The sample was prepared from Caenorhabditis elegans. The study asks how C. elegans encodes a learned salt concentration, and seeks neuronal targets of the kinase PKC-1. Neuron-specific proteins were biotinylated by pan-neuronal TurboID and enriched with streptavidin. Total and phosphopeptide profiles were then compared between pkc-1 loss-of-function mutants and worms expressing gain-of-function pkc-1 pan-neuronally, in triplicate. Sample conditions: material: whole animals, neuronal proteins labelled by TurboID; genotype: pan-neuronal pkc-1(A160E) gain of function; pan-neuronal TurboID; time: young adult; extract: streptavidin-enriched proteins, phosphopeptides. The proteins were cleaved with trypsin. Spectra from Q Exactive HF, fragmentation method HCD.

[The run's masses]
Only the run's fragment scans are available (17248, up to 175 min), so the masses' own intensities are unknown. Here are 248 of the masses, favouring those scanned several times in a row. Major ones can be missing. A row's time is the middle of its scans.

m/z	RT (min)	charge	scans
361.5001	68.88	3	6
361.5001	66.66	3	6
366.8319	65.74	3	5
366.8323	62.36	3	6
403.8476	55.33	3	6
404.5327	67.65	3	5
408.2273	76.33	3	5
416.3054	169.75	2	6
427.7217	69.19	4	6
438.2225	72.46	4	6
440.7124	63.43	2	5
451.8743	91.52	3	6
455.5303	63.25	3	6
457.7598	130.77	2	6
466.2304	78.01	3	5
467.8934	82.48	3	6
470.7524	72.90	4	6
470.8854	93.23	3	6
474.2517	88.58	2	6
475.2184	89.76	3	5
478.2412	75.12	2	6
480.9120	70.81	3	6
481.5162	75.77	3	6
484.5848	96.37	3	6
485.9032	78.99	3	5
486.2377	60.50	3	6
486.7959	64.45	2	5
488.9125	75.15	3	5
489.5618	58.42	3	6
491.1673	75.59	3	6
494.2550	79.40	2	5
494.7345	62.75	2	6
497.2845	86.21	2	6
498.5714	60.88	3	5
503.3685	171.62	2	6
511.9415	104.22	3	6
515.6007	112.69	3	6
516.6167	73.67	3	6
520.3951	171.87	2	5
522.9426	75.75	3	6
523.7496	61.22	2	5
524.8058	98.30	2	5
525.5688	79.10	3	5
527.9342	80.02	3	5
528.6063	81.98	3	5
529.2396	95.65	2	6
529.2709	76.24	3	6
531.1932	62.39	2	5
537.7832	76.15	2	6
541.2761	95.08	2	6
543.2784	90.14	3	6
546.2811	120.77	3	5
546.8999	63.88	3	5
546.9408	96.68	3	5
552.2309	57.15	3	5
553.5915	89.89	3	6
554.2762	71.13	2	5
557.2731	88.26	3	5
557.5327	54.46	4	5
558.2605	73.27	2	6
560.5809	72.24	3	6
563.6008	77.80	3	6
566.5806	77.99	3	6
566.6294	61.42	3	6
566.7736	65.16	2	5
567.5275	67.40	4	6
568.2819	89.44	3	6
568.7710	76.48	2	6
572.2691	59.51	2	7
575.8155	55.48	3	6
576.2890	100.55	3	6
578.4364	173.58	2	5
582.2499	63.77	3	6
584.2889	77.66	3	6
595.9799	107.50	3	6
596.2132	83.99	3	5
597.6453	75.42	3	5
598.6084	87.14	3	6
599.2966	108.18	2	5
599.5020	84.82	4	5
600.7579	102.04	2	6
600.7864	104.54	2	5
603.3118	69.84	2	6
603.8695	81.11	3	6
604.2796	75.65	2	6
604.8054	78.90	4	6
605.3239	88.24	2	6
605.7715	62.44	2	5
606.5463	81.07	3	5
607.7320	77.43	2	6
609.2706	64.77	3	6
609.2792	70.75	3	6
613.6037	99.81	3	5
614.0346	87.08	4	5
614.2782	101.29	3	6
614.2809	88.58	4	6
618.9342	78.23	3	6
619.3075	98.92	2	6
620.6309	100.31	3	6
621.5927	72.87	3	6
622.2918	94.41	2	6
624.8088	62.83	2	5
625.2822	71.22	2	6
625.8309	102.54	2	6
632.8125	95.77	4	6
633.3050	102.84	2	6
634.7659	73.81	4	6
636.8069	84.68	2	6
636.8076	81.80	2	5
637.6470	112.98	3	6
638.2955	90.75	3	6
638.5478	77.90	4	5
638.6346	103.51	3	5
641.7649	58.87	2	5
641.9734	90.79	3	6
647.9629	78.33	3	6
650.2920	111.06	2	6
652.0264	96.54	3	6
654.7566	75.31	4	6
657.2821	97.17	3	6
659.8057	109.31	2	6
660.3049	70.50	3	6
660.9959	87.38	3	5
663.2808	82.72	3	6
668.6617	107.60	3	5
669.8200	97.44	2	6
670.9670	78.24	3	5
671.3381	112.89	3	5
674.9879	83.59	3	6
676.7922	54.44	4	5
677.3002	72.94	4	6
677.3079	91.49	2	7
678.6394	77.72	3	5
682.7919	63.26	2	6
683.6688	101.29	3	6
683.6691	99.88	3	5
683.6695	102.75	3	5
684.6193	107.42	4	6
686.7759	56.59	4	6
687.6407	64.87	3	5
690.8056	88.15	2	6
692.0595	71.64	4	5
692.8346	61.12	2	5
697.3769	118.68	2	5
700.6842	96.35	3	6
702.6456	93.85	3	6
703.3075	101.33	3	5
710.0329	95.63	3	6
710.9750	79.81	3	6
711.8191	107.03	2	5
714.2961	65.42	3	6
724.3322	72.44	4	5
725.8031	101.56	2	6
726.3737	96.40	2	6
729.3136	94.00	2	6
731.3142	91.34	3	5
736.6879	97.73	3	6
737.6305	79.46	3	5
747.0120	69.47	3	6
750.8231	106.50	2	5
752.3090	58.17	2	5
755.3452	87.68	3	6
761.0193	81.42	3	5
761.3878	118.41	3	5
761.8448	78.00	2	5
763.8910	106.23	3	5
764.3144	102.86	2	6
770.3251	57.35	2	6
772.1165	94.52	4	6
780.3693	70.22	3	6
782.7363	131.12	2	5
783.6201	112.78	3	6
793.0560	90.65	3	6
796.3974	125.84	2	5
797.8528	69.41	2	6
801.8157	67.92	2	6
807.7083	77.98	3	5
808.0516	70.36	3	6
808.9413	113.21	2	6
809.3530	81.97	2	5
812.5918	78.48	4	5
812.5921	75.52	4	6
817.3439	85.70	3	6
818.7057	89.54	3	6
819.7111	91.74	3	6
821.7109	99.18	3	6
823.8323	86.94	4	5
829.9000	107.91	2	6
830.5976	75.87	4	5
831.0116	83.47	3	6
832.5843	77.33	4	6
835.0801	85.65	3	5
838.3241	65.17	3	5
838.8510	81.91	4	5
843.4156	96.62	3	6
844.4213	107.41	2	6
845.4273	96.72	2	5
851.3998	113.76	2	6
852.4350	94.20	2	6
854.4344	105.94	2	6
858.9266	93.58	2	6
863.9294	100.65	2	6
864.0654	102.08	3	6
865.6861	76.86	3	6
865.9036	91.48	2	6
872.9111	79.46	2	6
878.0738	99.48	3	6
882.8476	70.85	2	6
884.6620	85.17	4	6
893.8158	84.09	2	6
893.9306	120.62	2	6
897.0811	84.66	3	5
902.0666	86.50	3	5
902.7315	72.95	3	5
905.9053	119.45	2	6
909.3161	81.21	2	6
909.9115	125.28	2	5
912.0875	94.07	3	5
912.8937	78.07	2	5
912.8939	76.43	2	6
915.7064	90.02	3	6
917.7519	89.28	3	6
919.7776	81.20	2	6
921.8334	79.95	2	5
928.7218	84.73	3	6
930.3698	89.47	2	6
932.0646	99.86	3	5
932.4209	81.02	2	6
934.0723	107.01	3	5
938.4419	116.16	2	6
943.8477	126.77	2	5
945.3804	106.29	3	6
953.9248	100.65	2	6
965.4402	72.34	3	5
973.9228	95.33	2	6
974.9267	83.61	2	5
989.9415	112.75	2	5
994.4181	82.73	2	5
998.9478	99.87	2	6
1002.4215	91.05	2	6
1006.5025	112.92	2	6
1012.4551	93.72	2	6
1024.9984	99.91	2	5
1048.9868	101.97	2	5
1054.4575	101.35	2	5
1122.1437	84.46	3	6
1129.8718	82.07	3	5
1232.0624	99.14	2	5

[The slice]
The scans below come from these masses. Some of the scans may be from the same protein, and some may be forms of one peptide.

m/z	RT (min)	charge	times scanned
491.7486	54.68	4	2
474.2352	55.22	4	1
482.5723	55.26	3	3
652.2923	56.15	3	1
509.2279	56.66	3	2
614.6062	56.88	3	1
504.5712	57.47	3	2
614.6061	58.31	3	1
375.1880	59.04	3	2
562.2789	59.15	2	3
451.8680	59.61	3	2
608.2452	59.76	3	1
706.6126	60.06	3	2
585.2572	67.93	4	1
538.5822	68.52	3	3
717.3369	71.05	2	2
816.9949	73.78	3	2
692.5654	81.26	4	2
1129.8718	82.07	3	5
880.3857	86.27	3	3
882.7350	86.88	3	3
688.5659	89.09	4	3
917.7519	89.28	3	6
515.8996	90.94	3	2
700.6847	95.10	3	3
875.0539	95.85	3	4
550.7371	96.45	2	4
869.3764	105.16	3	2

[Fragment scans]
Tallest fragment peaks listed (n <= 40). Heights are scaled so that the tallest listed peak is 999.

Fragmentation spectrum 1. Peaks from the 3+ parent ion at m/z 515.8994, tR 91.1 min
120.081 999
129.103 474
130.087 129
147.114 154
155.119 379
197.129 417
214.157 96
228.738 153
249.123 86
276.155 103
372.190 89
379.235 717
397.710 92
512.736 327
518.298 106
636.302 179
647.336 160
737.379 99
Peak identities: 147.114 is y(1) +K, 276.155 is y(2) +E, 518.298 is y(4) +NK, 647.336 is y(5) +E, 397.710 is y(6)^2 +F, 512.736 is y(8)^2 +DD, 129.103 is y(1)-H2O, 130.087 is y(1)-NH3, 214.157 is a(2), 372.190 is internal ENK, 120.081 is imm(F)
Best hit: QLS[Phospho]IDDFENKEK
ID confidence: high, 99%
Source protein: Flocculation protein FLO11 (tsct-2, A0A7R9SUI8)

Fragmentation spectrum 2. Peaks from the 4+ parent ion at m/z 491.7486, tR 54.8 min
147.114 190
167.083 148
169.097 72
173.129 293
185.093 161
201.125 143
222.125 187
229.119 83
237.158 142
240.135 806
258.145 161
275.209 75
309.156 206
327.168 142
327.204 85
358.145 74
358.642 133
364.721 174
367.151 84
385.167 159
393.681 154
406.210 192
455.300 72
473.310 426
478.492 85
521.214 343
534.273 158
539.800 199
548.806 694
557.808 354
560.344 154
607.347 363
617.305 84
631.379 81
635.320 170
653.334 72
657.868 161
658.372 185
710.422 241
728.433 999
Peak identities: 147.114 is y(1) +K, 275.209 is y(2) +K, 473.310 is y(4) +PT, 237.158 is y(4)^2, 560.344 is y(5) +S, 631.379 is y(6) +A, 728.433 is y(7) +P, 364.721 is y(7)^2, 557.808 is y(10)^2 +EEK, 607.347 is y(11)^2 +V, 657.868 is y(12)^2 +T, 258.145 is b(2) +EK, 455.300 is y(4)-H2O, 710.422 is y(7)-H2O, 548.806 is y(10)-H2O^2, 240.135 is b(2)-H2O, 327.168 is b(3)-H3PO4, 653.334 is b(6)-H3PO4, 367.151 is b(6)-H2O^2, 167.083 is internal SP-H2O, 169.097 is internal PA, 173.129 is internal TV-CO, 185.093 is internal SP, 201.125 is internal TV, 229.119 is internal VE, 327.204 is internal PTK, 521.214 is internal KS[Phospho]PQ, 658.372 is y(12)^2 13C
Best hit: EKS[Phospho]PQTVEEKPASPTKK
ID confidence: high, 99%
Source protein: Muscle M-line assembly protein unc-89 (unc-89, O01761)

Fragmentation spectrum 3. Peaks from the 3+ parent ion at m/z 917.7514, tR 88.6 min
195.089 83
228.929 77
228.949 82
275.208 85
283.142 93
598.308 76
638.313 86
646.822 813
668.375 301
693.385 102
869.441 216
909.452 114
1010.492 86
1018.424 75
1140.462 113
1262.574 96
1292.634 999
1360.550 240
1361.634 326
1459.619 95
Peak identities: 275.208 is y(2) +KK, 693.385 is y(6), 909.452 is y(8) +TD, 1010.492 is y(9) +T, 1292.634 is y(12) +PGQ, 646.822 is y(12)^2, 1140.462 is b(9), 1360.550 is b(11) +YG, 1459.619 is b(12) +V, 638.313 is y(12)-NH3^2, 1262.574 is b(11)-H3PO4, 1361.634 is b(12)-H3PO4, 283.142 is internal PGQ
Best hit: KQMS[Phospho]VEELDYGVPGQTTDTTTDKK
ID confidence: fairly high, 90%
Source protein: Nucleolar protein 16 (CELE_F49E2.5, A0A4V0IKJ7)

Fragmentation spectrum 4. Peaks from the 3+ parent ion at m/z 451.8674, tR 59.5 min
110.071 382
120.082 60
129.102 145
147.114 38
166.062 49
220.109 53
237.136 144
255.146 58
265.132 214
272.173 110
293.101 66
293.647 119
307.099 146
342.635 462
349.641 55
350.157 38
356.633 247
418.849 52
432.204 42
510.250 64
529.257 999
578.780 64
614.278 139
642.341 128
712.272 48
Peak identities: 272.173 is y(2) +PR, 432.204 is y(3) +C[Carbamidomethyl], 529.257 is y(4) +P, 265.132 is y(4)^2, 642.341 is y(5) +L, 418.849 is y(10)^3, 237.136 is b(2) +VH, 356.633 is b(6)^2, 255.146 is y(2)-NH3, 510.250 is y(9)-H3PO4^2, 578.780 is y(10)-H3PO4^2, 614.278 is b(6)-H3PO4, 110.071 is imm(H)
Best hit: VHS[Phospho]NGHLPC[Carbamidomethyl]PR
ID confidence: high, 99%
Source protein: Host cell factor homolog hcf-1 (hcf-1, G5EC23)

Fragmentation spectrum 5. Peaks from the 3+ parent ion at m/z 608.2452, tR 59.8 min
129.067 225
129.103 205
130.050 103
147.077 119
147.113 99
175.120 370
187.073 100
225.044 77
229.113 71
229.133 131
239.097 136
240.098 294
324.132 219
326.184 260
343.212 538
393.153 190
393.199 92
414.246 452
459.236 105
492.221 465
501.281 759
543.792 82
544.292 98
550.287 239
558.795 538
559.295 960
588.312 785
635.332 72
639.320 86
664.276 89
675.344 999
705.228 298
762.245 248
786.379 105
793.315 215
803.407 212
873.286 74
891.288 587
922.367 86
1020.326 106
Peak identities: 175.120 is y(1) +R, 343.212 is y(3) +PA, 414.246 is y(4) +A, 501.281 is y(5) +S, 588.312 is y(6) +S, 675.344 is y(7) +S, 803.407 is y(8) +Q, 130.050 is b(1) +[Acetyl]-S, 187.073 is b(2) +G, 324.132 is b(3) +H, 705.228 is b(6) +S[Phospho]VD, 762.245 is b(7) +G, 891.288 is b(8) +E, 1020.326 is b(9) +E, 229.133 is y(2)-NH3, 326.184 is y(3)-NH3, 786.379 is y(8)-NH3, 393.199 is y(8)-H2O^2, 393.153 is b(4)-H3PO4, 492.221 is b(5)-H3PO4, 664.276 is b(7)-H3PO4, 793.315 is b(8)-H3PO4, 873.286 is b(8)-H2O, 922.367 is b(9)-H3PO4
Best hit: [Acetyl]-SGHS[Phospho]VDGEEQSSSAPAR
ID confidence: high, 98%
Source protein: E3 ubiquitin-protein ligase UBR5 (ubr-5, G5EDT9)

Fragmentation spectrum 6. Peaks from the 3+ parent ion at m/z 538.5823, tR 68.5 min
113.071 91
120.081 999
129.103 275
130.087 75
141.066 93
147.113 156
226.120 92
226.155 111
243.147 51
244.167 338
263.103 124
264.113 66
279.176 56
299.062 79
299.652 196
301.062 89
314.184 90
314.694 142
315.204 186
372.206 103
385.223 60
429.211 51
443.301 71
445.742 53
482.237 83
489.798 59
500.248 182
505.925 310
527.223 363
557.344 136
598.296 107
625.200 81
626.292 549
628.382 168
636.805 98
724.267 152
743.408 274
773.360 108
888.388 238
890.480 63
Peak identities: 147.113 is y(1) +K, 244.167 is y(2) +P, 315.204 is y(3) +A, 443.301 is y(4) +K, 557.344 is y(5) +N, 279.176 is y(5)^2, 628.382 is y(6) +A, 314.694 is y(6)^2, 743.408 is y(7) +D, 372.206 is y(7)^2, 890.480 is y(8) +F, 445.742 is y(8)^2, 625.200 is b(5), 724.267 is b(6) +V, 129.103 is y(1)-H2O, 130.087 is y(1)-NH3, 226.155 is y(2)-H2O, 141.066 is b(2)-H3PO4, 527.223 is b(5)-H3PO4, 264.113 is b(5)-H3PO4^2, 626.292 is b(6)-H3PO4, 773.360 is b(7)-H3PO4, 888.388 is b(8)-H3PO4, 636.805 is b(12)-H3PO4^2, 505.925 is parent-H3PO4^3, 243.147 is internal NK, 263.103 is internal FD, 314.184 is internal ANK, 385.223 is internal ANKA, 429.211 is internal DANK, 120.081 is imm(F)
Best hit: S[Phospho]ADRDVFDANKAPK
ID confidence: high, 99%
Source protein: Muscle M-line assembly protein unc-89 (unc-89, O01761)

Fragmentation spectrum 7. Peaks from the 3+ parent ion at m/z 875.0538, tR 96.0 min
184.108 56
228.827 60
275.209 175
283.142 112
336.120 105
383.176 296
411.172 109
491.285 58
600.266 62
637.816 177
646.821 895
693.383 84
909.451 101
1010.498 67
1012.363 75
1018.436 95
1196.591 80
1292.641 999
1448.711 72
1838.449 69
Relative to scan 3, this peptide measures about 128.09 Da lighter. The peaks in common include that scan's y(2), y(6), y(8), y(9), y(12) and y(12)^2. Shifted by that mass: scan 3's b(9) to 1012.363 (b(8) here).
Peak identities: 275.209 is y(2) +KK, 491.285 is y(4) +TD, 693.383 is y(6) +TT, 909.451 is y(8) +TD, 1010.498 is y(9) +T, 1292.641 is y(12) +PGQ, 646.821 is y(12)^2, 1448.711 is y(14) +GV, 1012.363 is b(8), 637.816 is y(12)-H2O^2, 283.142 is internal PGQ, 336.120 is internal DYG, 600.266 is internal PGQTTD
Best hit: QMS[Phospho]VEELDYGVPGQTTDTTTDKK
ID confidence: medium, 75%
Other contenders: QMSVEELDY[Phospho]GVPGQTTDTTTDKK - very low, 15%
Positional isomers that this scan does not fully resolve.
Source protein: Nucleolar protein 16 (CELE_F49E2.5, A0A4V0IKJ7)

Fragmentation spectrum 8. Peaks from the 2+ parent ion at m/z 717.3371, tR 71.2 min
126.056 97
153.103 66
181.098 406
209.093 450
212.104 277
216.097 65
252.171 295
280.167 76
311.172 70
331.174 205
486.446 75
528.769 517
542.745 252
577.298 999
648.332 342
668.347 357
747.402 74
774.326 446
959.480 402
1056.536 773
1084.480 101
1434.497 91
Peak identities: 648.332 is y(6), 747.402 is y(7) +V, 959.480 is y(9) +PD, 1056.536 is y(10) +P, 528.769 is y(10)^2, 577.298 is y(11)^2 +P, 280.167 is b(3)-H3PO4, 668.347 is parent-H3PO4^2
Best hit: VT[Phospho]PPPDVPSTSTR
ID confidence: fairly high, 90%
Source protein: Phosphatidylinositol 3,4,5-trisphosphate 3-phosphatase and dual-specificity protein phosphatase daf-18 (daf-18, G5EE01)

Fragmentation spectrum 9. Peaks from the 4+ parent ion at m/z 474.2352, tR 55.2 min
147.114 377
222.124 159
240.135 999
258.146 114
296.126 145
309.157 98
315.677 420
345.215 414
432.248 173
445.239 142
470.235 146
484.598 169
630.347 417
Peak identities: 147.114 is y(1) +K, 345.215 is y(3) +PT, 432.248 is y(4) +S, 630.347 is y(6) +PT, 315.677 is y(6)^2, 258.146 is b(2) +EK, 240.135 is b(2)-H2O
Best hit: EKS[Phospho]PEKVEEKPTSPTK
ID confidence: fairly high, 90%
Source protein: Muscle M-line assembly protein unc-89 (unc-89, O01761)

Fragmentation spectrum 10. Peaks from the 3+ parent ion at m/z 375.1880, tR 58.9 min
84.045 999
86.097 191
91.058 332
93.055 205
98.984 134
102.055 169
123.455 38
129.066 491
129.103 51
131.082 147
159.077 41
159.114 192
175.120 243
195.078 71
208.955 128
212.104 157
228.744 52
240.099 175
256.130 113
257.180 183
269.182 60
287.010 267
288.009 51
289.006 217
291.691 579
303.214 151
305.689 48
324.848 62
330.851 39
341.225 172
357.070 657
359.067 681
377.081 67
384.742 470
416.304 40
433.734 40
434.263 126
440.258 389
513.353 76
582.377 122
Peak identities: 175.120 is y(1) +R, 303.214 is y(2) +K, 416.304 is y(3) +I, 513.353 is y(4) +P, 257.180 is y(4)^2, 433.734 is y(7)^2 +SVS[Phospho], 582.377 is y(5)-H3PO4, 291.691 is y(5)-H3PO4^2, 341.225 is y(6)-H3PO4^2, 384.742 is y(7)-H3PO4^2, 240.099 is b(2)-H2O, 102.055 is a(1), 84.045 is imm(E-H2O), 86.097 is imm(L/I)
Best hit: EQSVS[Phospho]PIKR
ID confidence: high, 99%
Source protein: Host cell factor homolog hcf-1 (hcf-1, G5EC23)

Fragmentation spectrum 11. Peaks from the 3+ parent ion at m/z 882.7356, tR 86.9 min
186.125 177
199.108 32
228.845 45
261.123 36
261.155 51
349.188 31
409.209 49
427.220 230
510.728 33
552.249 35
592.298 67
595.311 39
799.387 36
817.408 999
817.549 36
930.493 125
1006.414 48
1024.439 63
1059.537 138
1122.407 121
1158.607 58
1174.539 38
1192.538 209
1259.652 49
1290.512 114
Peak identities: 261.155 is y(3) +GGK, 592.298 is y(6) +TTE, 817.408 is y(8) +PQ, 409.209 is y(8)^2, 930.493 is y(9) +I, 1059.537 is y(10) +E, 1158.607 is y(11) +V, 1259.652 is y(12) +T, 1122.407 is b(11), 1290.512 is b(13) +PA, 186.125 is y(2)-H2O, 1024.439 is b(11)-H3PO4, 1192.538 is b(13)-H3PO4, 199.108 is internal PT, 427.220 is internal PTVE, 595.311 is internal PAPTVE
Best hit: GSGIS[Phospho]ESHDTAPAPTVEIPQTTEGGK
ID confidence: very low, 30%
Other contenders: GSGISES[Phospho]HDTAPAPTVEIPQTTEGGK - very low, 25%; GS[Phospho]GISESHDTAPAPTVEIPQTTEGGK - very low, 20%; GSGISESHDT[Phospho]APAPTVEIPQTTEGGK - very low, 10%
Positional isomers that this scan does not fully resolve.
Source protein: Nucleolar protein 16 (CELE_F49E2.5, A0A4V0IKJ7)

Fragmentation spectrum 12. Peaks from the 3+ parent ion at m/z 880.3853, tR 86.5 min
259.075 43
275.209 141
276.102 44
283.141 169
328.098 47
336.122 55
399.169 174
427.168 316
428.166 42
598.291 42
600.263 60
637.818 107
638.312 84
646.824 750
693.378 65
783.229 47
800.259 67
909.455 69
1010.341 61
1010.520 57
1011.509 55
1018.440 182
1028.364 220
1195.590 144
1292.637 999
Compared with scan 3, the neutral mass is about 112.10 Da lighter. The peaks in common include that scan's y(2), y(6), y(8), y(12) and y(12)^2. Shifted by that mass: that scan's b(9) to 1028.364 (b(8) here).
Peak identities: 275.209 is y(2) +KK, 693.378 is y(6), 909.455 is y(8) +TD, 1010.520 is y(9) +T, 1195.590 is y(11) +GQ, 598.291 is y(11)^2, 1292.637 is y(12) +P, 646.824 is y(12)^2, 276.102 is b(2) +QM[Oxidation], 800.259 is b(6), 1028.364 is b(8) +LD, 637.818 is y(12)-H2O^2, 638.312 is y(12)-NH3^2, 259.075 is b(2)-NH3, 783.229 is b(6)-NH3, 1010.341 is b(8)-H2O, 283.141 is internal PGQ, 336.122 is internal DYG, 600.263 is internal PGQTTD
Best hit: QM[Oxidation]S[Phospho]VEELDYGVPGQTTDTTTDKK
ID confidence: fairly high, 90%
Source protein: Nucleolar protein 16 (CELE_F49E2.5, A0A4V0IKJ7)

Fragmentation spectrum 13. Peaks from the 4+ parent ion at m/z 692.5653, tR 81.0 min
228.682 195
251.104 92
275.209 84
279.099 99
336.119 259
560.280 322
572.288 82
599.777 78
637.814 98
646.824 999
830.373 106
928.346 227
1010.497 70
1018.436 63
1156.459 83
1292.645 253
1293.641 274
Relative to scan 3, the neutral mass is about 16.00 Da heavier. Recurring here: that scan's y(2), y(9), y(12) and y(12)^2. Moved by the same mass: that scan's b(9) to 1156.459.
Peak identities: 275.209 is y(2) +KK, 1010.497 is y(9), 1292.645 is y(12) +PGQ, 646.824 is y(12)^2, 928.346 is b(7), 1156.459 is b(9) +LD, 637.814 is y(12)-H2O^2, 572.288 is b(5)-H3PO4, 830.373 is b(7)-H3PO4, 251.104 is internal DY-CO, 279.099 is internal DY, 336.119 is internal DYG, 1293.641 is y(12) 13C
Best hit: KQM[Oxidation]S[Phospho]VEELDYGVPGQTTDTTTDKK
ID confidence: fairly high, 90%
Source protein: Nucleolar protein 16 (CELE_F49E2.5, A0A4V0IKJ7)

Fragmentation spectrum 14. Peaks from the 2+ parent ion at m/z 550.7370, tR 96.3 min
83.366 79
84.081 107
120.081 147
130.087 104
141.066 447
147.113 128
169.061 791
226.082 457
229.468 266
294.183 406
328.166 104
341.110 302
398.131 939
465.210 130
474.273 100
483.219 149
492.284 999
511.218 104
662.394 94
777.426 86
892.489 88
Peak identities: 147.113 is y(1) +K, 294.183 is y(2) +F, 492.284 is y(4) +PT, 662.394 is y(6) +GI, 777.426 is y(7) +D, 130.087 is y(1)-NH3, 474.273 is y(4)-H2O, 169.061 is b(2)-H3PO4, 226.082 is b(3)-H3PO4, 341.110 is b(4)-H3PO4, 398.131 is b(5)-H3PO4, 511.218 is b(6)-H3PO4, 84.081 is imm(K-NH3), 120.081 is imm(F)
Best hit: [Acetyl]-S[Phospho]GGDGIPTFK
ID confidence: high, 99%
Source protein: GTP-binding nuclear protein ran-1 (ran-1, O17915)

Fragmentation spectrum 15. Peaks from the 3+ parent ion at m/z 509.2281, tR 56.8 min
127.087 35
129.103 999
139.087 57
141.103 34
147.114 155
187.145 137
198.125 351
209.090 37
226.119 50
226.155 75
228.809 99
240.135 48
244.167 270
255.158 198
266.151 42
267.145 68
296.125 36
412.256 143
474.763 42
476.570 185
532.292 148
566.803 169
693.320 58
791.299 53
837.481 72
Peak identities: 147.114 is y(1) +K, 244.167 is y(2) +P, 412.256 is y(4) +PA, 255.158 is y(5)^2 +P, 837.481 is y(8) +AEK, 532.292 is y(10)^2 +PE, 129.103 is y(1)-H2O, 226.155 is y(2)-H2O, 474.763 is y(9)-H2O^2, 566.803 is y(11)-H3PO4^2, 198.125 is b(2)-H3PO4, 791.299 is b(7)-H3PO4, 476.570 is parent-H3PO4^3, 266.151 is internal PPA
Best hit: S[Phospho]KS[Phospho]PEAEKPPAPK
ID confidence: high, 99%
Source protein: Muscle M-line assembly protein unc-89 (unc-89, O01761)

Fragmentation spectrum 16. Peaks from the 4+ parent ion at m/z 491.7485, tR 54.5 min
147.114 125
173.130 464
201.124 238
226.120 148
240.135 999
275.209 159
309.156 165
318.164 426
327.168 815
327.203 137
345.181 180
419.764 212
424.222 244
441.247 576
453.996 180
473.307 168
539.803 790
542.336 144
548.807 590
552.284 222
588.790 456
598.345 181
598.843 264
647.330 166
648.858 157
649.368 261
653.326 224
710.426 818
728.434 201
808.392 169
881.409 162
Same precursor as scan 2 and at about the same time. A modification may sit on another residue here, which would move the fragments between the two sites. Shared peaks include that scan's y(1), y(2) and y(4).
Peak identities: 147.114 is y(1) +K, 275.209 is y(2) +K, 473.307 is y(4) +PT, 808.392 is y(7) +PAS[Phospho], 647.330 is y(11)^2, 345.181 is b(3) +EKS, 542.336 is y(5)-H3PO4, 710.426 is y(7)-H3PO4, 419.764 is y(8)-H3PO4^2, 548.807 is y(10)-H3PO4^2, 588.790 is y(10)-H2O^2, 598.345 is y(11)-H3PO4^2, 648.858 is y(12)-H3PO4^2, 240.135 is b(2)-H2O, 327.168 is b(3)-H2O, 424.222 is b(4)-H2O, 552.284 is b(5)-H2O, 653.326 is b(6)-H2O, 173.130 is internal TV-CO, 201.124 is internal TV, 226.120 is internal PQ, 327.203 is internal PTK, 441.247 is internal KSPQ, 598.843 is y(11)-H3PO4^2 13C
Best hit: EKSPQTVEEKPAS[Phospho]PTKK
ID confidence: high, 98%
Source protein: Muscle M-line assembly protein unc-89 (unc-89, O01761)

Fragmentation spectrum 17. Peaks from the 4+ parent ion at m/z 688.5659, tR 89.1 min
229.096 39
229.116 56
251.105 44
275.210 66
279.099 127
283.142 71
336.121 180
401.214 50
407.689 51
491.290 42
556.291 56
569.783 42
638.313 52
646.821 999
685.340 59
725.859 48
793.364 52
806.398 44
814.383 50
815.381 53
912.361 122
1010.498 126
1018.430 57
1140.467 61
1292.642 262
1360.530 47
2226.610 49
Same neutral mass as scan 3, in a different charge state and at about the same time. Shared peaks include scan 3's b(9), b(11), y(2), y(9), y(12) and y(12)^2.
Peak identities: 275.210 is y(2) +KK, 491.290 is y(4) +TD, 1010.498 is y(9), 569.783 is y(10)^2 +Q, 1292.642 is y(12) +PG, 646.821 is y(12)^2, 806.398 is y(15)^2 +YGV, 912.361 is b(7), 1140.467 is b(9) +LD, 1360.530 is b(11) +YG, 638.313 is y(12)-NH3^2, 229.116 is b(4)-H3PO4^2, 556.291 is b(5)-H3PO4, 685.340 is b(6)-H3PO4, 814.383 is b(7)-H3PO4, 407.689 is b(7)-H3PO4^2, 251.105 is internal DY-CO, 279.099 is internal DY, 283.142 is internal PGQ, 336.121 is internal DYG
Best hit: KQMS[Phospho]VEELDYGVPGQTTDTTTDKK
ID confidence: fairly high, 90%
Source protein: Nucleolar protein 16 (CELE_F49E2.5, A0A4V0IKJ7)

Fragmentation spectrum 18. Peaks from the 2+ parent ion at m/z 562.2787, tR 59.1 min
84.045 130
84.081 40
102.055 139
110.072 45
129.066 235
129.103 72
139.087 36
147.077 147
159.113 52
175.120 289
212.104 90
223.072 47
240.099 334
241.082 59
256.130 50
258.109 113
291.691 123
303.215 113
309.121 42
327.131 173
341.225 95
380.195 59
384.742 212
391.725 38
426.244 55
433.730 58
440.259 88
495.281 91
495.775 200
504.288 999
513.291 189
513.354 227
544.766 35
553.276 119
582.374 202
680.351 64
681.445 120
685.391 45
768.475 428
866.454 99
Same neutral mass as scan 10, at another charge and at about the same time. Recurring here: scan 10's y(1), y(2), y(4) and y(7)^2.
Peak identities: 175.120 is y(1) +R, 303.215 is y(2) +K, 513.354 is y(4) +PI, 680.351 is y(5) +S[Phospho], 866.454 is y(7) +SV, 433.730 is y(7)^2, 258.109 is b(2) +EQ, 582.374 is y(5)-H3PO4, 291.691 is y(5)-H3PO4^2, 681.445 is y(6)-H3PO4, 341.225 is y(6)-H3PO4^2, 768.475 is y(7)-H3PO4, 384.742 is y(7)-H3PO4^2, 240.099 is b(2)-H2O, 241.082 is b(2)-NH3, 327.131 is b(3)-H2O, 102.055 is a(1), 513.291 is parent-H3PO4^2, 553.276 is parent-H2O^2, 84.045 is imm(E-H2O), 84.081 is imm(K-NH3)
Best hit: EQSVS[Phospho]PIKR
ID confidence: high, 99%
Source protein: Host cell factor homolog hcf-1 (hcf-1, G5EC23)

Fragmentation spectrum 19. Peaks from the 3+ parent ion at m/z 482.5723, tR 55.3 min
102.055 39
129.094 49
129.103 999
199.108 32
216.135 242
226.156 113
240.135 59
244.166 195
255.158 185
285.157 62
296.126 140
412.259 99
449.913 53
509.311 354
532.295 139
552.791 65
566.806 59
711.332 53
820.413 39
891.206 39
Compared with scan 15, the neutral mass is about 79.97 Da lighter. Shared peaks include scan 15's y(2), y(4), y(5)^2 and y(10)^2.
Peak identities: 244.166 is y(2) +PK, 412.259 is y(4) +PA, 509.311 is y(5) +P, 255.158 is y(5)^2, 532.295 is y(10)^2, 216.135 is b(2) +SK, 129.103 is y(1)-H2O, 226.156 is y(2)-H2O, 566.806 is y(11)-H3PO4^2, 199.108 is b(2)-NH3, 285.157 is b(3)-H3PO4, 711.332 is b(7)-H3PO4, 552.791 is b(11)-H3PO4^2, 449.913 is parent-H3PO4^3, 102.055 is imm(E)
Best hit: SKS[Phospho]PEAEKPPAPK
ID confidence: high, 99%
Source protein: Muscle M-line assembly protein unc-89 (unc-89, O01761)

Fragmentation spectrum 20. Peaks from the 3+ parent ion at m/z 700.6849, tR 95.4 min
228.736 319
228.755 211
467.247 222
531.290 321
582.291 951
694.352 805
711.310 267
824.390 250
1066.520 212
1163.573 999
Peak identities: 531.290 is y(4), 694.352 is y(5) +Y, 1066.520 is y(8) +DEK, 1163.573 is y(9) +P, 582.291 is y(9)^2, 711.310 is b(6), 824.390 is b(7) +L, 467.247 is y(7)-H2O^2
Best hit: KTS[Phospho]NSLLLPDEKYDQIR
ID confidence: very low, 35%
Other contenders: KT[Phospho]SNSLLLPDEKYDQIR - very low, 25%; KTSNS[Phospho]LLLPDEKYDQIR - very low, 25%
Positional isomers that this scan does not fully resolve.
Source protein: Flocculation protein FLO11 (tsct-2, A0A7R9SUI8)

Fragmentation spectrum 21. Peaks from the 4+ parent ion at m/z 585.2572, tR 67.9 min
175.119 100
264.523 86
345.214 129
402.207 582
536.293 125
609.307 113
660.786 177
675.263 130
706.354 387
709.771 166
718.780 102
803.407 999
Peak identities: 175.119 is y(1) +R, 609.307 is y(5), 706.354 is y(6) +P, 803.407 is y(7) +P, 402.207 is y(7)^2, 675.263 is b(11)^2, 718.780 is b(12)^2 +S, 709.771 is b(12)-H2O^2
Best hit: KRTHDEADDS[Phospho]NSVPPTEFGR
ID confidence: low, 40%
Other contenders: KRT[Phospho]HDEADDSNSVPPTEFGR - low, 40%; KRTHDEADDSNS[Phospho]VPPTEFGR - very low, 5%
Positional isomers that this scan does not fully resolve.
Source protein: E3 ubiquitin-protein ligase UBR5 (ubr-5, G5EDT9)

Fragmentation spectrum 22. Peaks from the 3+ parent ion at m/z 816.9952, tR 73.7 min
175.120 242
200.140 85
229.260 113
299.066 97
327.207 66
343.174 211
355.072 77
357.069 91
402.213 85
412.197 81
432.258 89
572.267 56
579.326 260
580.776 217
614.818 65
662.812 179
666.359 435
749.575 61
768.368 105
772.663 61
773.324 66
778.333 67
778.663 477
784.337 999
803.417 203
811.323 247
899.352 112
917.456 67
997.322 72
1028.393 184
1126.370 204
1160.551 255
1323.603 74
Peak identities: 175.120 is y(1) +R, 432.258 is y(4) +SAV, 579.326 is y(5) +F, 666.359 is y(6) +S, 803.417 is y(7) +H, 402.213 is y(7)^2, 917.456 is y(8) +N, 1160.551 is y(11) +GGE, 580.776 is y(11)^2, 1323.603 is y(12) +Y, 784.337 is y(14)^2 +DE, 343.174 is b(3) +RAD, 997.322 is b(8), 1126.370 is b(9) +E, 572.267 is y(11)-NH3^2, 412.197 is b(4)-H3PO4, 899.352 is b(8)-H3PO4, 1028.393 is b(9)-H3PO4, 811.323 is parent-NH3^3
Best hit: RADS[Phospho]EENDEYGGENHSFSAVR
ID confidence: high, 99%
Source protein: E3 ubiquitin-protein ligase UBR5 (ubr-5, G5EDT9)

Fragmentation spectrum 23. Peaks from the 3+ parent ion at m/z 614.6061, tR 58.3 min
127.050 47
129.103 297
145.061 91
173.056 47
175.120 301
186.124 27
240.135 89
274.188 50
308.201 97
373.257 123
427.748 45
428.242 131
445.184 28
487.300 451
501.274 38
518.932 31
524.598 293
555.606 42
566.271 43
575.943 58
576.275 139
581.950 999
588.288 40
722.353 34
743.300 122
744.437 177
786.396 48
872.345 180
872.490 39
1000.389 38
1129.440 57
Peak identities: 175.120 is y(1) +R, 274.188 is y(2) +V, 373.257 is y(3) +V, 487.300 is y(4) +N, 308.201 is y(5)^2 +K, 744.437 is y(6) +E, 872.490 is y(7) +Q, 501.274 is y(8)^2 +E, 173.056 is b(2) +GD, 427.748 is y(7)-H2O^2, 428.242 is y(7)-NH3^2, 786.396 is y(13)-H3PO4^2, 743.300 is b(7)-H3PO4, 872.345 is b(8)-H3PO4, 1129.440 is b(10)-H3PO4, 145.061 is a(2), 581.950 is parent-H3PO4^3
Best hit: GDES[Phospho]RSEEQEKNVVR
ID confidence: low, 55%
Other contenders: GDESRS[Phospho]EEQEKNVVR - low, 45%
Positional isomers that this scan does not fully resolve.
Source protein: Host cell factor homolog hcf-1 (hcf-1, G5EC23)

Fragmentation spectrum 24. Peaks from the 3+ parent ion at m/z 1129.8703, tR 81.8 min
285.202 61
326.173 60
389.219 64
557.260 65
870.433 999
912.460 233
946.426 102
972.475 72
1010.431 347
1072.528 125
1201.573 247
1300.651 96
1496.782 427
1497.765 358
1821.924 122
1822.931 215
Peak identities: 389.219 is y(3) +NQK, 870.433 is y(8), 1072.528 is y(10) +TT, 1201.573 is y(11) +E, 1300.651 is y(12) +V, 1821.924 is y(17), 285.202 is b(2) +RK, 1010.431 is b(8), 946.426 is b(17)^2, 912.460 is b(8)-H3PO4, 326.173 is internal PVE, 557.260 is internal PAASET, 1822.931 is y(17) 13C
Best hit: RKS[Phospho]ESENVPAASETPVEPVVETTPPASENQK
ID confidence: low, 50%
Other contenders: RKSES[Phospho]ENVPAASETPVEPVVETTPPASENQK - low, 40%
Positional isomers that this scan does not fully resolve.
Source protein: Nucleolar protein 16 (CELE_F49E2.5, A0A4V0IKJ7)

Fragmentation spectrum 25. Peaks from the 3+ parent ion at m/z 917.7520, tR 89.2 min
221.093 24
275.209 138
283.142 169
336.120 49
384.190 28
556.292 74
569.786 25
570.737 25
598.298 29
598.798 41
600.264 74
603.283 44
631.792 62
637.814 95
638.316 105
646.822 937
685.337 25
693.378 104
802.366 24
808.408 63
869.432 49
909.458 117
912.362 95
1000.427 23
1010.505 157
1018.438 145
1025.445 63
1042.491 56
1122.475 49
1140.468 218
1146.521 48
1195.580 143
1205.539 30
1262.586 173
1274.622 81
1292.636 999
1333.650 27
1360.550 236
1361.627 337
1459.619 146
Same neutral mass as scan 17, in a different charge state and at about the same time. Recurring here: scan 17's b(7), b(9), b(11), y(2), y(9), y(10)^2, y(12) and y(12)^2.
Peak identities: 275.209 is y(2) +KK, 693.378 is y(6), 808.408 is y(7) +D, 909.458 is y(8) +T, 1010.505 is y(9) +T, 569.786 is y(10)^2 +Q, 1195.580 is y(11) +G, 598.298 is y(11)^2, 1292.636 is y(12) +P, 646.822 is y(12)^2, 912.362 is b(7), 1025.445 is b(8) +L, 1140.468 is b(9) +D, 570.737 is b(9)^2, 1360.550 is b(11) +YG, 1459.619 is b(12) +V, 1274.622 is y(12)-H2O, 637.814 is y(12)-H2O^2, 638.316 is y(12)-NH3^2, 556.292 is b(5)-H3PO4, 685.337 is b(6)-H3PO4, 1042.491 is b(9)-H3PO4, 1205.539 is b(10)-H3PO4, 603.283 is b(10)-H3PO4^2, 1262.586 is b(11)-H3PO4, 631.792 is b(11)-H3PO4^2, 1361.627 is b(12)-H3PO4, 221.093 is internal YG, 283.142 is internal PGQ, 336.120 is internal DYG, 384.190 is internal PGQT, 600.264 is internal PGQTTD, 598.798 is y(11)^2 13C
Best hit: KQMS[Phospho]VEELDYGVPGQTTDTTTDKK
ID confidence: high, 99%
Source protein: Nucleolar protein 16 (CELE_F49E2.5, A0A4V0IKJ7)

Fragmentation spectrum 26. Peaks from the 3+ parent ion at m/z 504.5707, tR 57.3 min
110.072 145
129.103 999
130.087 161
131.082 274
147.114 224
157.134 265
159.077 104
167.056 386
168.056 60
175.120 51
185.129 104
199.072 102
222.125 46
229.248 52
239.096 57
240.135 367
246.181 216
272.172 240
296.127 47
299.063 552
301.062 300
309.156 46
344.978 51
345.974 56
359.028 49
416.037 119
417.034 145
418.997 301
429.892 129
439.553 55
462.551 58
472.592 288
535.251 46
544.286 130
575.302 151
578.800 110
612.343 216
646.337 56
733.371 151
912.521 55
Peak identities: 147.114 is y(1) +K, 246.181 is y(2) +V, 575.302 is y(5) +AEE, 646.337 is y(6) +A, 733.371 is y(7) +S, 544.286 is y(10)^2 +PEK, 129.103 is y(1)-H2O, 130.087 is y(1)-NH3, 578.800 is y(11)-H3PO4^2, 240.135 is b(2)-H2O
Best hit: EKS[Phospho]PEKSAAEEVK
ID confidence: high, 99%
Source protein: Muscle M-line assembly protein unc-89 (unc-89, O01761)

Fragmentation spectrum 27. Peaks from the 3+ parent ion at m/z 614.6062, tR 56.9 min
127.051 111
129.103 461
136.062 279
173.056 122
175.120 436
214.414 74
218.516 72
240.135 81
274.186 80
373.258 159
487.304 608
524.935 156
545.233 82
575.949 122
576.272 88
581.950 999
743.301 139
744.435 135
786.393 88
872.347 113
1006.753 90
Peak identities: 175.120 is y(1) +R, 274.186 is y(2) +V, 373.258 is y(3) +V, 487.304 is y(4) +N, 744.435 is y(6) +EK, 173.056 is b(2) +GD, 545.233 is b(5) +ESR, 786.393 is y(13)-H3PO4^2, 743.301 is b(7)-H3PO4, 872.347 is b(8)-H3PO4, 581.950 is parent-H3PO4^3
Best hit: GDESRS[Phospho]EEQEKNVVR
ID confidence: medium, 70%
Other contenders: GDES[Phospho]RSEEQEKNVVR - very low, 25%
Positional isomers that this scan does not fully resolve.
Source protein: Host cell factor homolog hcf-1 (hcf-1, G5EC23)

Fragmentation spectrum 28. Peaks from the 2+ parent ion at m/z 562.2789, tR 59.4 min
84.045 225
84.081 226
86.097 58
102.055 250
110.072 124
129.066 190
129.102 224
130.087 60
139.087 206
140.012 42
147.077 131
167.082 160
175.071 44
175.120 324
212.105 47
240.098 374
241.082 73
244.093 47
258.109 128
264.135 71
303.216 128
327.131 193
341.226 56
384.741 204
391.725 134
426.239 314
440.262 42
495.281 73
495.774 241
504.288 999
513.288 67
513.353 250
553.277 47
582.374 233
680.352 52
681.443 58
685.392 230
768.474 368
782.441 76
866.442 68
The same precursor as scan 18 and at about the same time. Shared peaks include that scan's b(2), y(1), y(2), y(4), y(5) and y(7).
Peak identities: 175.120 is y(1) +R, 303.216 is y(2) +K, 513.353 is y(4) +PI, 680.352 is y(5) +S[Phospho], 866.442 is y(7) +SV, 258.109 is b(2) +EQ, 582.374 is y(5)-H3PO4, 681.443 is y(6)-H3PO4, 341.226 is y(6)-H3PO4^2, 768.474 is y(7)-H3PO4, 384.741 is y(7)-H3PO4^2, 240.098 is b(2)-H2O, 241.082 is b(2)-NH3, 327.131 is b(3)-H2O, 426.239 is b(8)-H3PO4^2, 102.055 is a(1), 513.288 is parent-H3PO4^2, 553.277 is parent-H2O^2, 84.045 is imm(E-H2O), 84.081 is imm(K-NH3), 86.097 is imm(L/I)
Best hit: EQSVS[Phospho]PIKR
ID confidence: high, 99%
Source protein: Host cell factor homolog hcf-1 (hcf-1, G5EC23)

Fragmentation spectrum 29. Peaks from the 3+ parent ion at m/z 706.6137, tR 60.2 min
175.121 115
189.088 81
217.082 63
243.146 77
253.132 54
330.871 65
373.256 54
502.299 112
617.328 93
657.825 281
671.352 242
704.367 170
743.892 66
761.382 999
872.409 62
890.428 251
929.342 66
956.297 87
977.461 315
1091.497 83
Peak identities: 175.121 is y(1) +R, 373.256 is y(3) +VV, 502.299 is y(4) +E, 617.328 is y(5) +D, 704.367 is y(6) +S, 761.382 is y(7) +G, 890.428 is y(8) +E, 977.461 is y(9) +S, 1091.497 is y(10) +N, 243.146 is b(2) +KN, 872.409 is y(8)-H2O, 929.342 is y(17)-NH3^2, 189.088 is internal SE-CO, 217.082 is internal SE
Best hit: KNS[Phospho]DSNDNANSEGSDEVVR as its M+1 isotope
ID confidence: fairly high, 90%
Source protein: Mammalian cell Death Associated Protein related (dap-1, Q22850)

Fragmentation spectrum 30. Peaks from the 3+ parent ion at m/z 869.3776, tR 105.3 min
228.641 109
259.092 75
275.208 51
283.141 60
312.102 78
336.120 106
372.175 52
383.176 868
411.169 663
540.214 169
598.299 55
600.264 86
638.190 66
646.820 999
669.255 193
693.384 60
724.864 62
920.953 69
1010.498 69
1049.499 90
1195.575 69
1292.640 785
Relative to scan 12, the neutral mass is about 33.02 Da lighter. The peaks in common include that scan's y(2), y(6), y(9), y(11), y(11)^2, y(12) and y(12)^2.
Peak identities: 275.208 is y(2) +KK, 693.384 is y(6), 1010.498 is y(9) +TTD, 1195.575 is y(11) +GQ, 598.299 is y(11)^2, 1292.640 is y(12) +P, 646.820 is y(12)^2, 724.864 is y(14)^2 +GV, 1049.499 is y(19)^2, 638.190 is b(5), 312.102 is b(3)-H3PO4, 411.169 is b(4)-H3PO4, 540.214 is b(5)-H3PO4, 669.255 is b(6)-H3PO4, 259.092 is internal EE, 283.141 is internal PGQ, 336.120 is internal DYG, 372.175 is internal EEL, 600.264 is internal PGQTTD
Best hit: [Gln->pyro-Glu]-QMS[Phospho]VEELDYGVPGQTTDTTTDKK
ID confidence: fairly high, 90%
Source protein: Nucleolar protein 16 (CELE_F49E2.5, A0A4V0IKJ7)

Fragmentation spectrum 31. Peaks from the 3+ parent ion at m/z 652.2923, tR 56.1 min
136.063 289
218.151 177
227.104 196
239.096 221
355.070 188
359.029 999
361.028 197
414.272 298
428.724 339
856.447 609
Peak identities: 218.151 is y(2) +AK, 414.272 is y(4) +PV, 856.447 is y(8), 428.724 is y(8)^2, 227.104 is internal PE
Best hit: KSESEKNES[Phospho]PESEPVAK
ID confidence: very low, 30%
Other contenders: KS[Phospho]ESEKNESPESEPVAK - very low, 15%; KSES[Phospho]EKNESPESEPVAK - very low, 10%
Positional isomers that this scan does not fully resolve.
Source protein: Nucleolar protein 16 (CELE_F49E2.5, A0A4V0IKJ7), if the peptide is right

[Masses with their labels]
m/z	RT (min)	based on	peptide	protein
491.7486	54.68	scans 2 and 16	EKS[Phospho]PQTVEEKPASPTKK	unc-89
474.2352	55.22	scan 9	EKS[Phospho]PEKVEEKPTSPTK	unc-89
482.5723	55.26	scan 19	SKS[Phospho]PEAEKPPAPK	unc-89
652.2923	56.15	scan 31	KSESEKNES[Phospho]PESEPVAK (only a guess)	Nucleolar protein 16 (A0A4V0IKJ7), if the peptide is right
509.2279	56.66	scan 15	S[Phospho]KS[Phospho]PEAEKPPAPK	unc-89
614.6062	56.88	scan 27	GDESRS[Phospho]EEQEKNVVR (site uncertain)	hcf-1
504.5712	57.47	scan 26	EKS[Phospho]PEKSAAEEVK	unc-89
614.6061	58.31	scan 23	GDES[Phospho]RSEEQEKNVVR (site uncertain)	hcf-1
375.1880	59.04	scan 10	EQSVS[Phospho]PIKR	hcf-1
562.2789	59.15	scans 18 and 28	EQSVS[Phospho]PIKR	hcf-1
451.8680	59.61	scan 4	VHS[Phospho]NGHLPC[Carbamidomethyl]PR	hcf-1
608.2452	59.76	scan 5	[Acetyl]-SGHS[Phospho]VDGEEQSSSAPAR	ubr-5
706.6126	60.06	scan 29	KNS[Phospho]DSNDNANSEGSDEVVR as its M+1 isotope	dap-1
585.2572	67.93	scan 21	KRTHDEADDS[Phospho]NSVPPTEFGR (site uncertain)	ubr-5
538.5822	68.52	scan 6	S[Phospho]ADRDVFDANKAPK	unc-89
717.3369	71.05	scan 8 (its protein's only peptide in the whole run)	VT[Phospho]PPPDVPSTSTR	daf-18 (rests on one peptide)
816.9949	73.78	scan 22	RADS[Phospho]EENDEYGGENHSFSAVR	ubr-5
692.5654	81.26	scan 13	KQM[Oxidation]S[Phospho]VEELDYGVPGQTTDTTTDKK	Nucleolar protein 16 (A0A4V0IKJ7)
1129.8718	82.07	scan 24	RKS[Phospho]ESENVPAASETPVEPVVETTPPASENQK (site uncertain)	Nucleolar protein 16 (A0A4V0IKJ7)
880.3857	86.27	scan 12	QM[Oxidation]S[Phospho]VEELDYGVPGQTTDTTTDKK	Nucleolar protein 16 (A0A4V0IKJ7)
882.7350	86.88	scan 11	GSGIS[Phospho]ESHDTAPAPTVEIPQTTEGGK (site uncertain)	Nucleolar protein 16 (A0A4V0IKJ7)
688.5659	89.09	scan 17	KQMS[Phospho]VEELDYGVPGQTTDTTTDKK	Nucleolar protein 16 (A0A4V0IKJ7)
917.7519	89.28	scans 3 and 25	KQMS[Phospho]VEELDYGVPGQTTDTTTDKK	Nucleolar protein 16 (A0A4V0IKJ7)
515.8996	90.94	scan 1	QLS[Phospho]IDDFENKEK	tsct-2
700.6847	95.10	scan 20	KTS[Phospho]NSLLLPDEKYDQIR (site uncertain)	tsct-2
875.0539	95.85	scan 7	QMS[Phospho]VEELDYGVPGQTTDTTTDKK (site uncertain)	Nucleolar protein 16 (A0A4V0IKJ7)
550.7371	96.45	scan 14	[Acetyl]-S[Phospho]GGDGIPTFK	ran-1
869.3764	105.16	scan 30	[Gln->pyro-Glu]-QMS[Phospho]VEELDYGVPGQTTDTTTDKK	Nucleolar protein 16 (A0A4V0IKJ7)

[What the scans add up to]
- Scans 1 and 20: 2 peptides of Flocculation protein FLO11 (tsct-2, A0A7R9SUI8). These scans cover residues 137-165 of its 677 residues.
- Scans 2, 6, 9, 15, 16, 19 and 26: 5 peptides of Muscle M-line assembly protein unc-89 (unc-89, O01761). These scans cover residues 1656-1671, 1691-1707, 1741-1753, 1874-1886 and 5803-5816 of its 8081 residues.
- Scans 3, 7, 11, 12, 13, 17, 24, 25 and 30: 4 peptides of Nucleolar protein 16 (CELE_F49E2.5, A0A4V0IKJ7). These scans cover residues 264-294, 1014-1039 and 1059-1082 of its 1316 residues. Scan 31 may belong here too.
- Scans 4, 10, 18, 23, 27 and 28: 3 peptides of Host cell factor homolog hcf-1 (hcf-1, G5EC23). These scans cover residues 15-29, 138-148 and 419-427 of its 782 residues.
- Scans 5, 21 and 22: 3 peptides of E3 ubiquitin-protein ligase UBR5 (ubr-5, G5EDT9). These scans cover residues 2-18, 625-644 and 1051-1071 of its 2944 residues.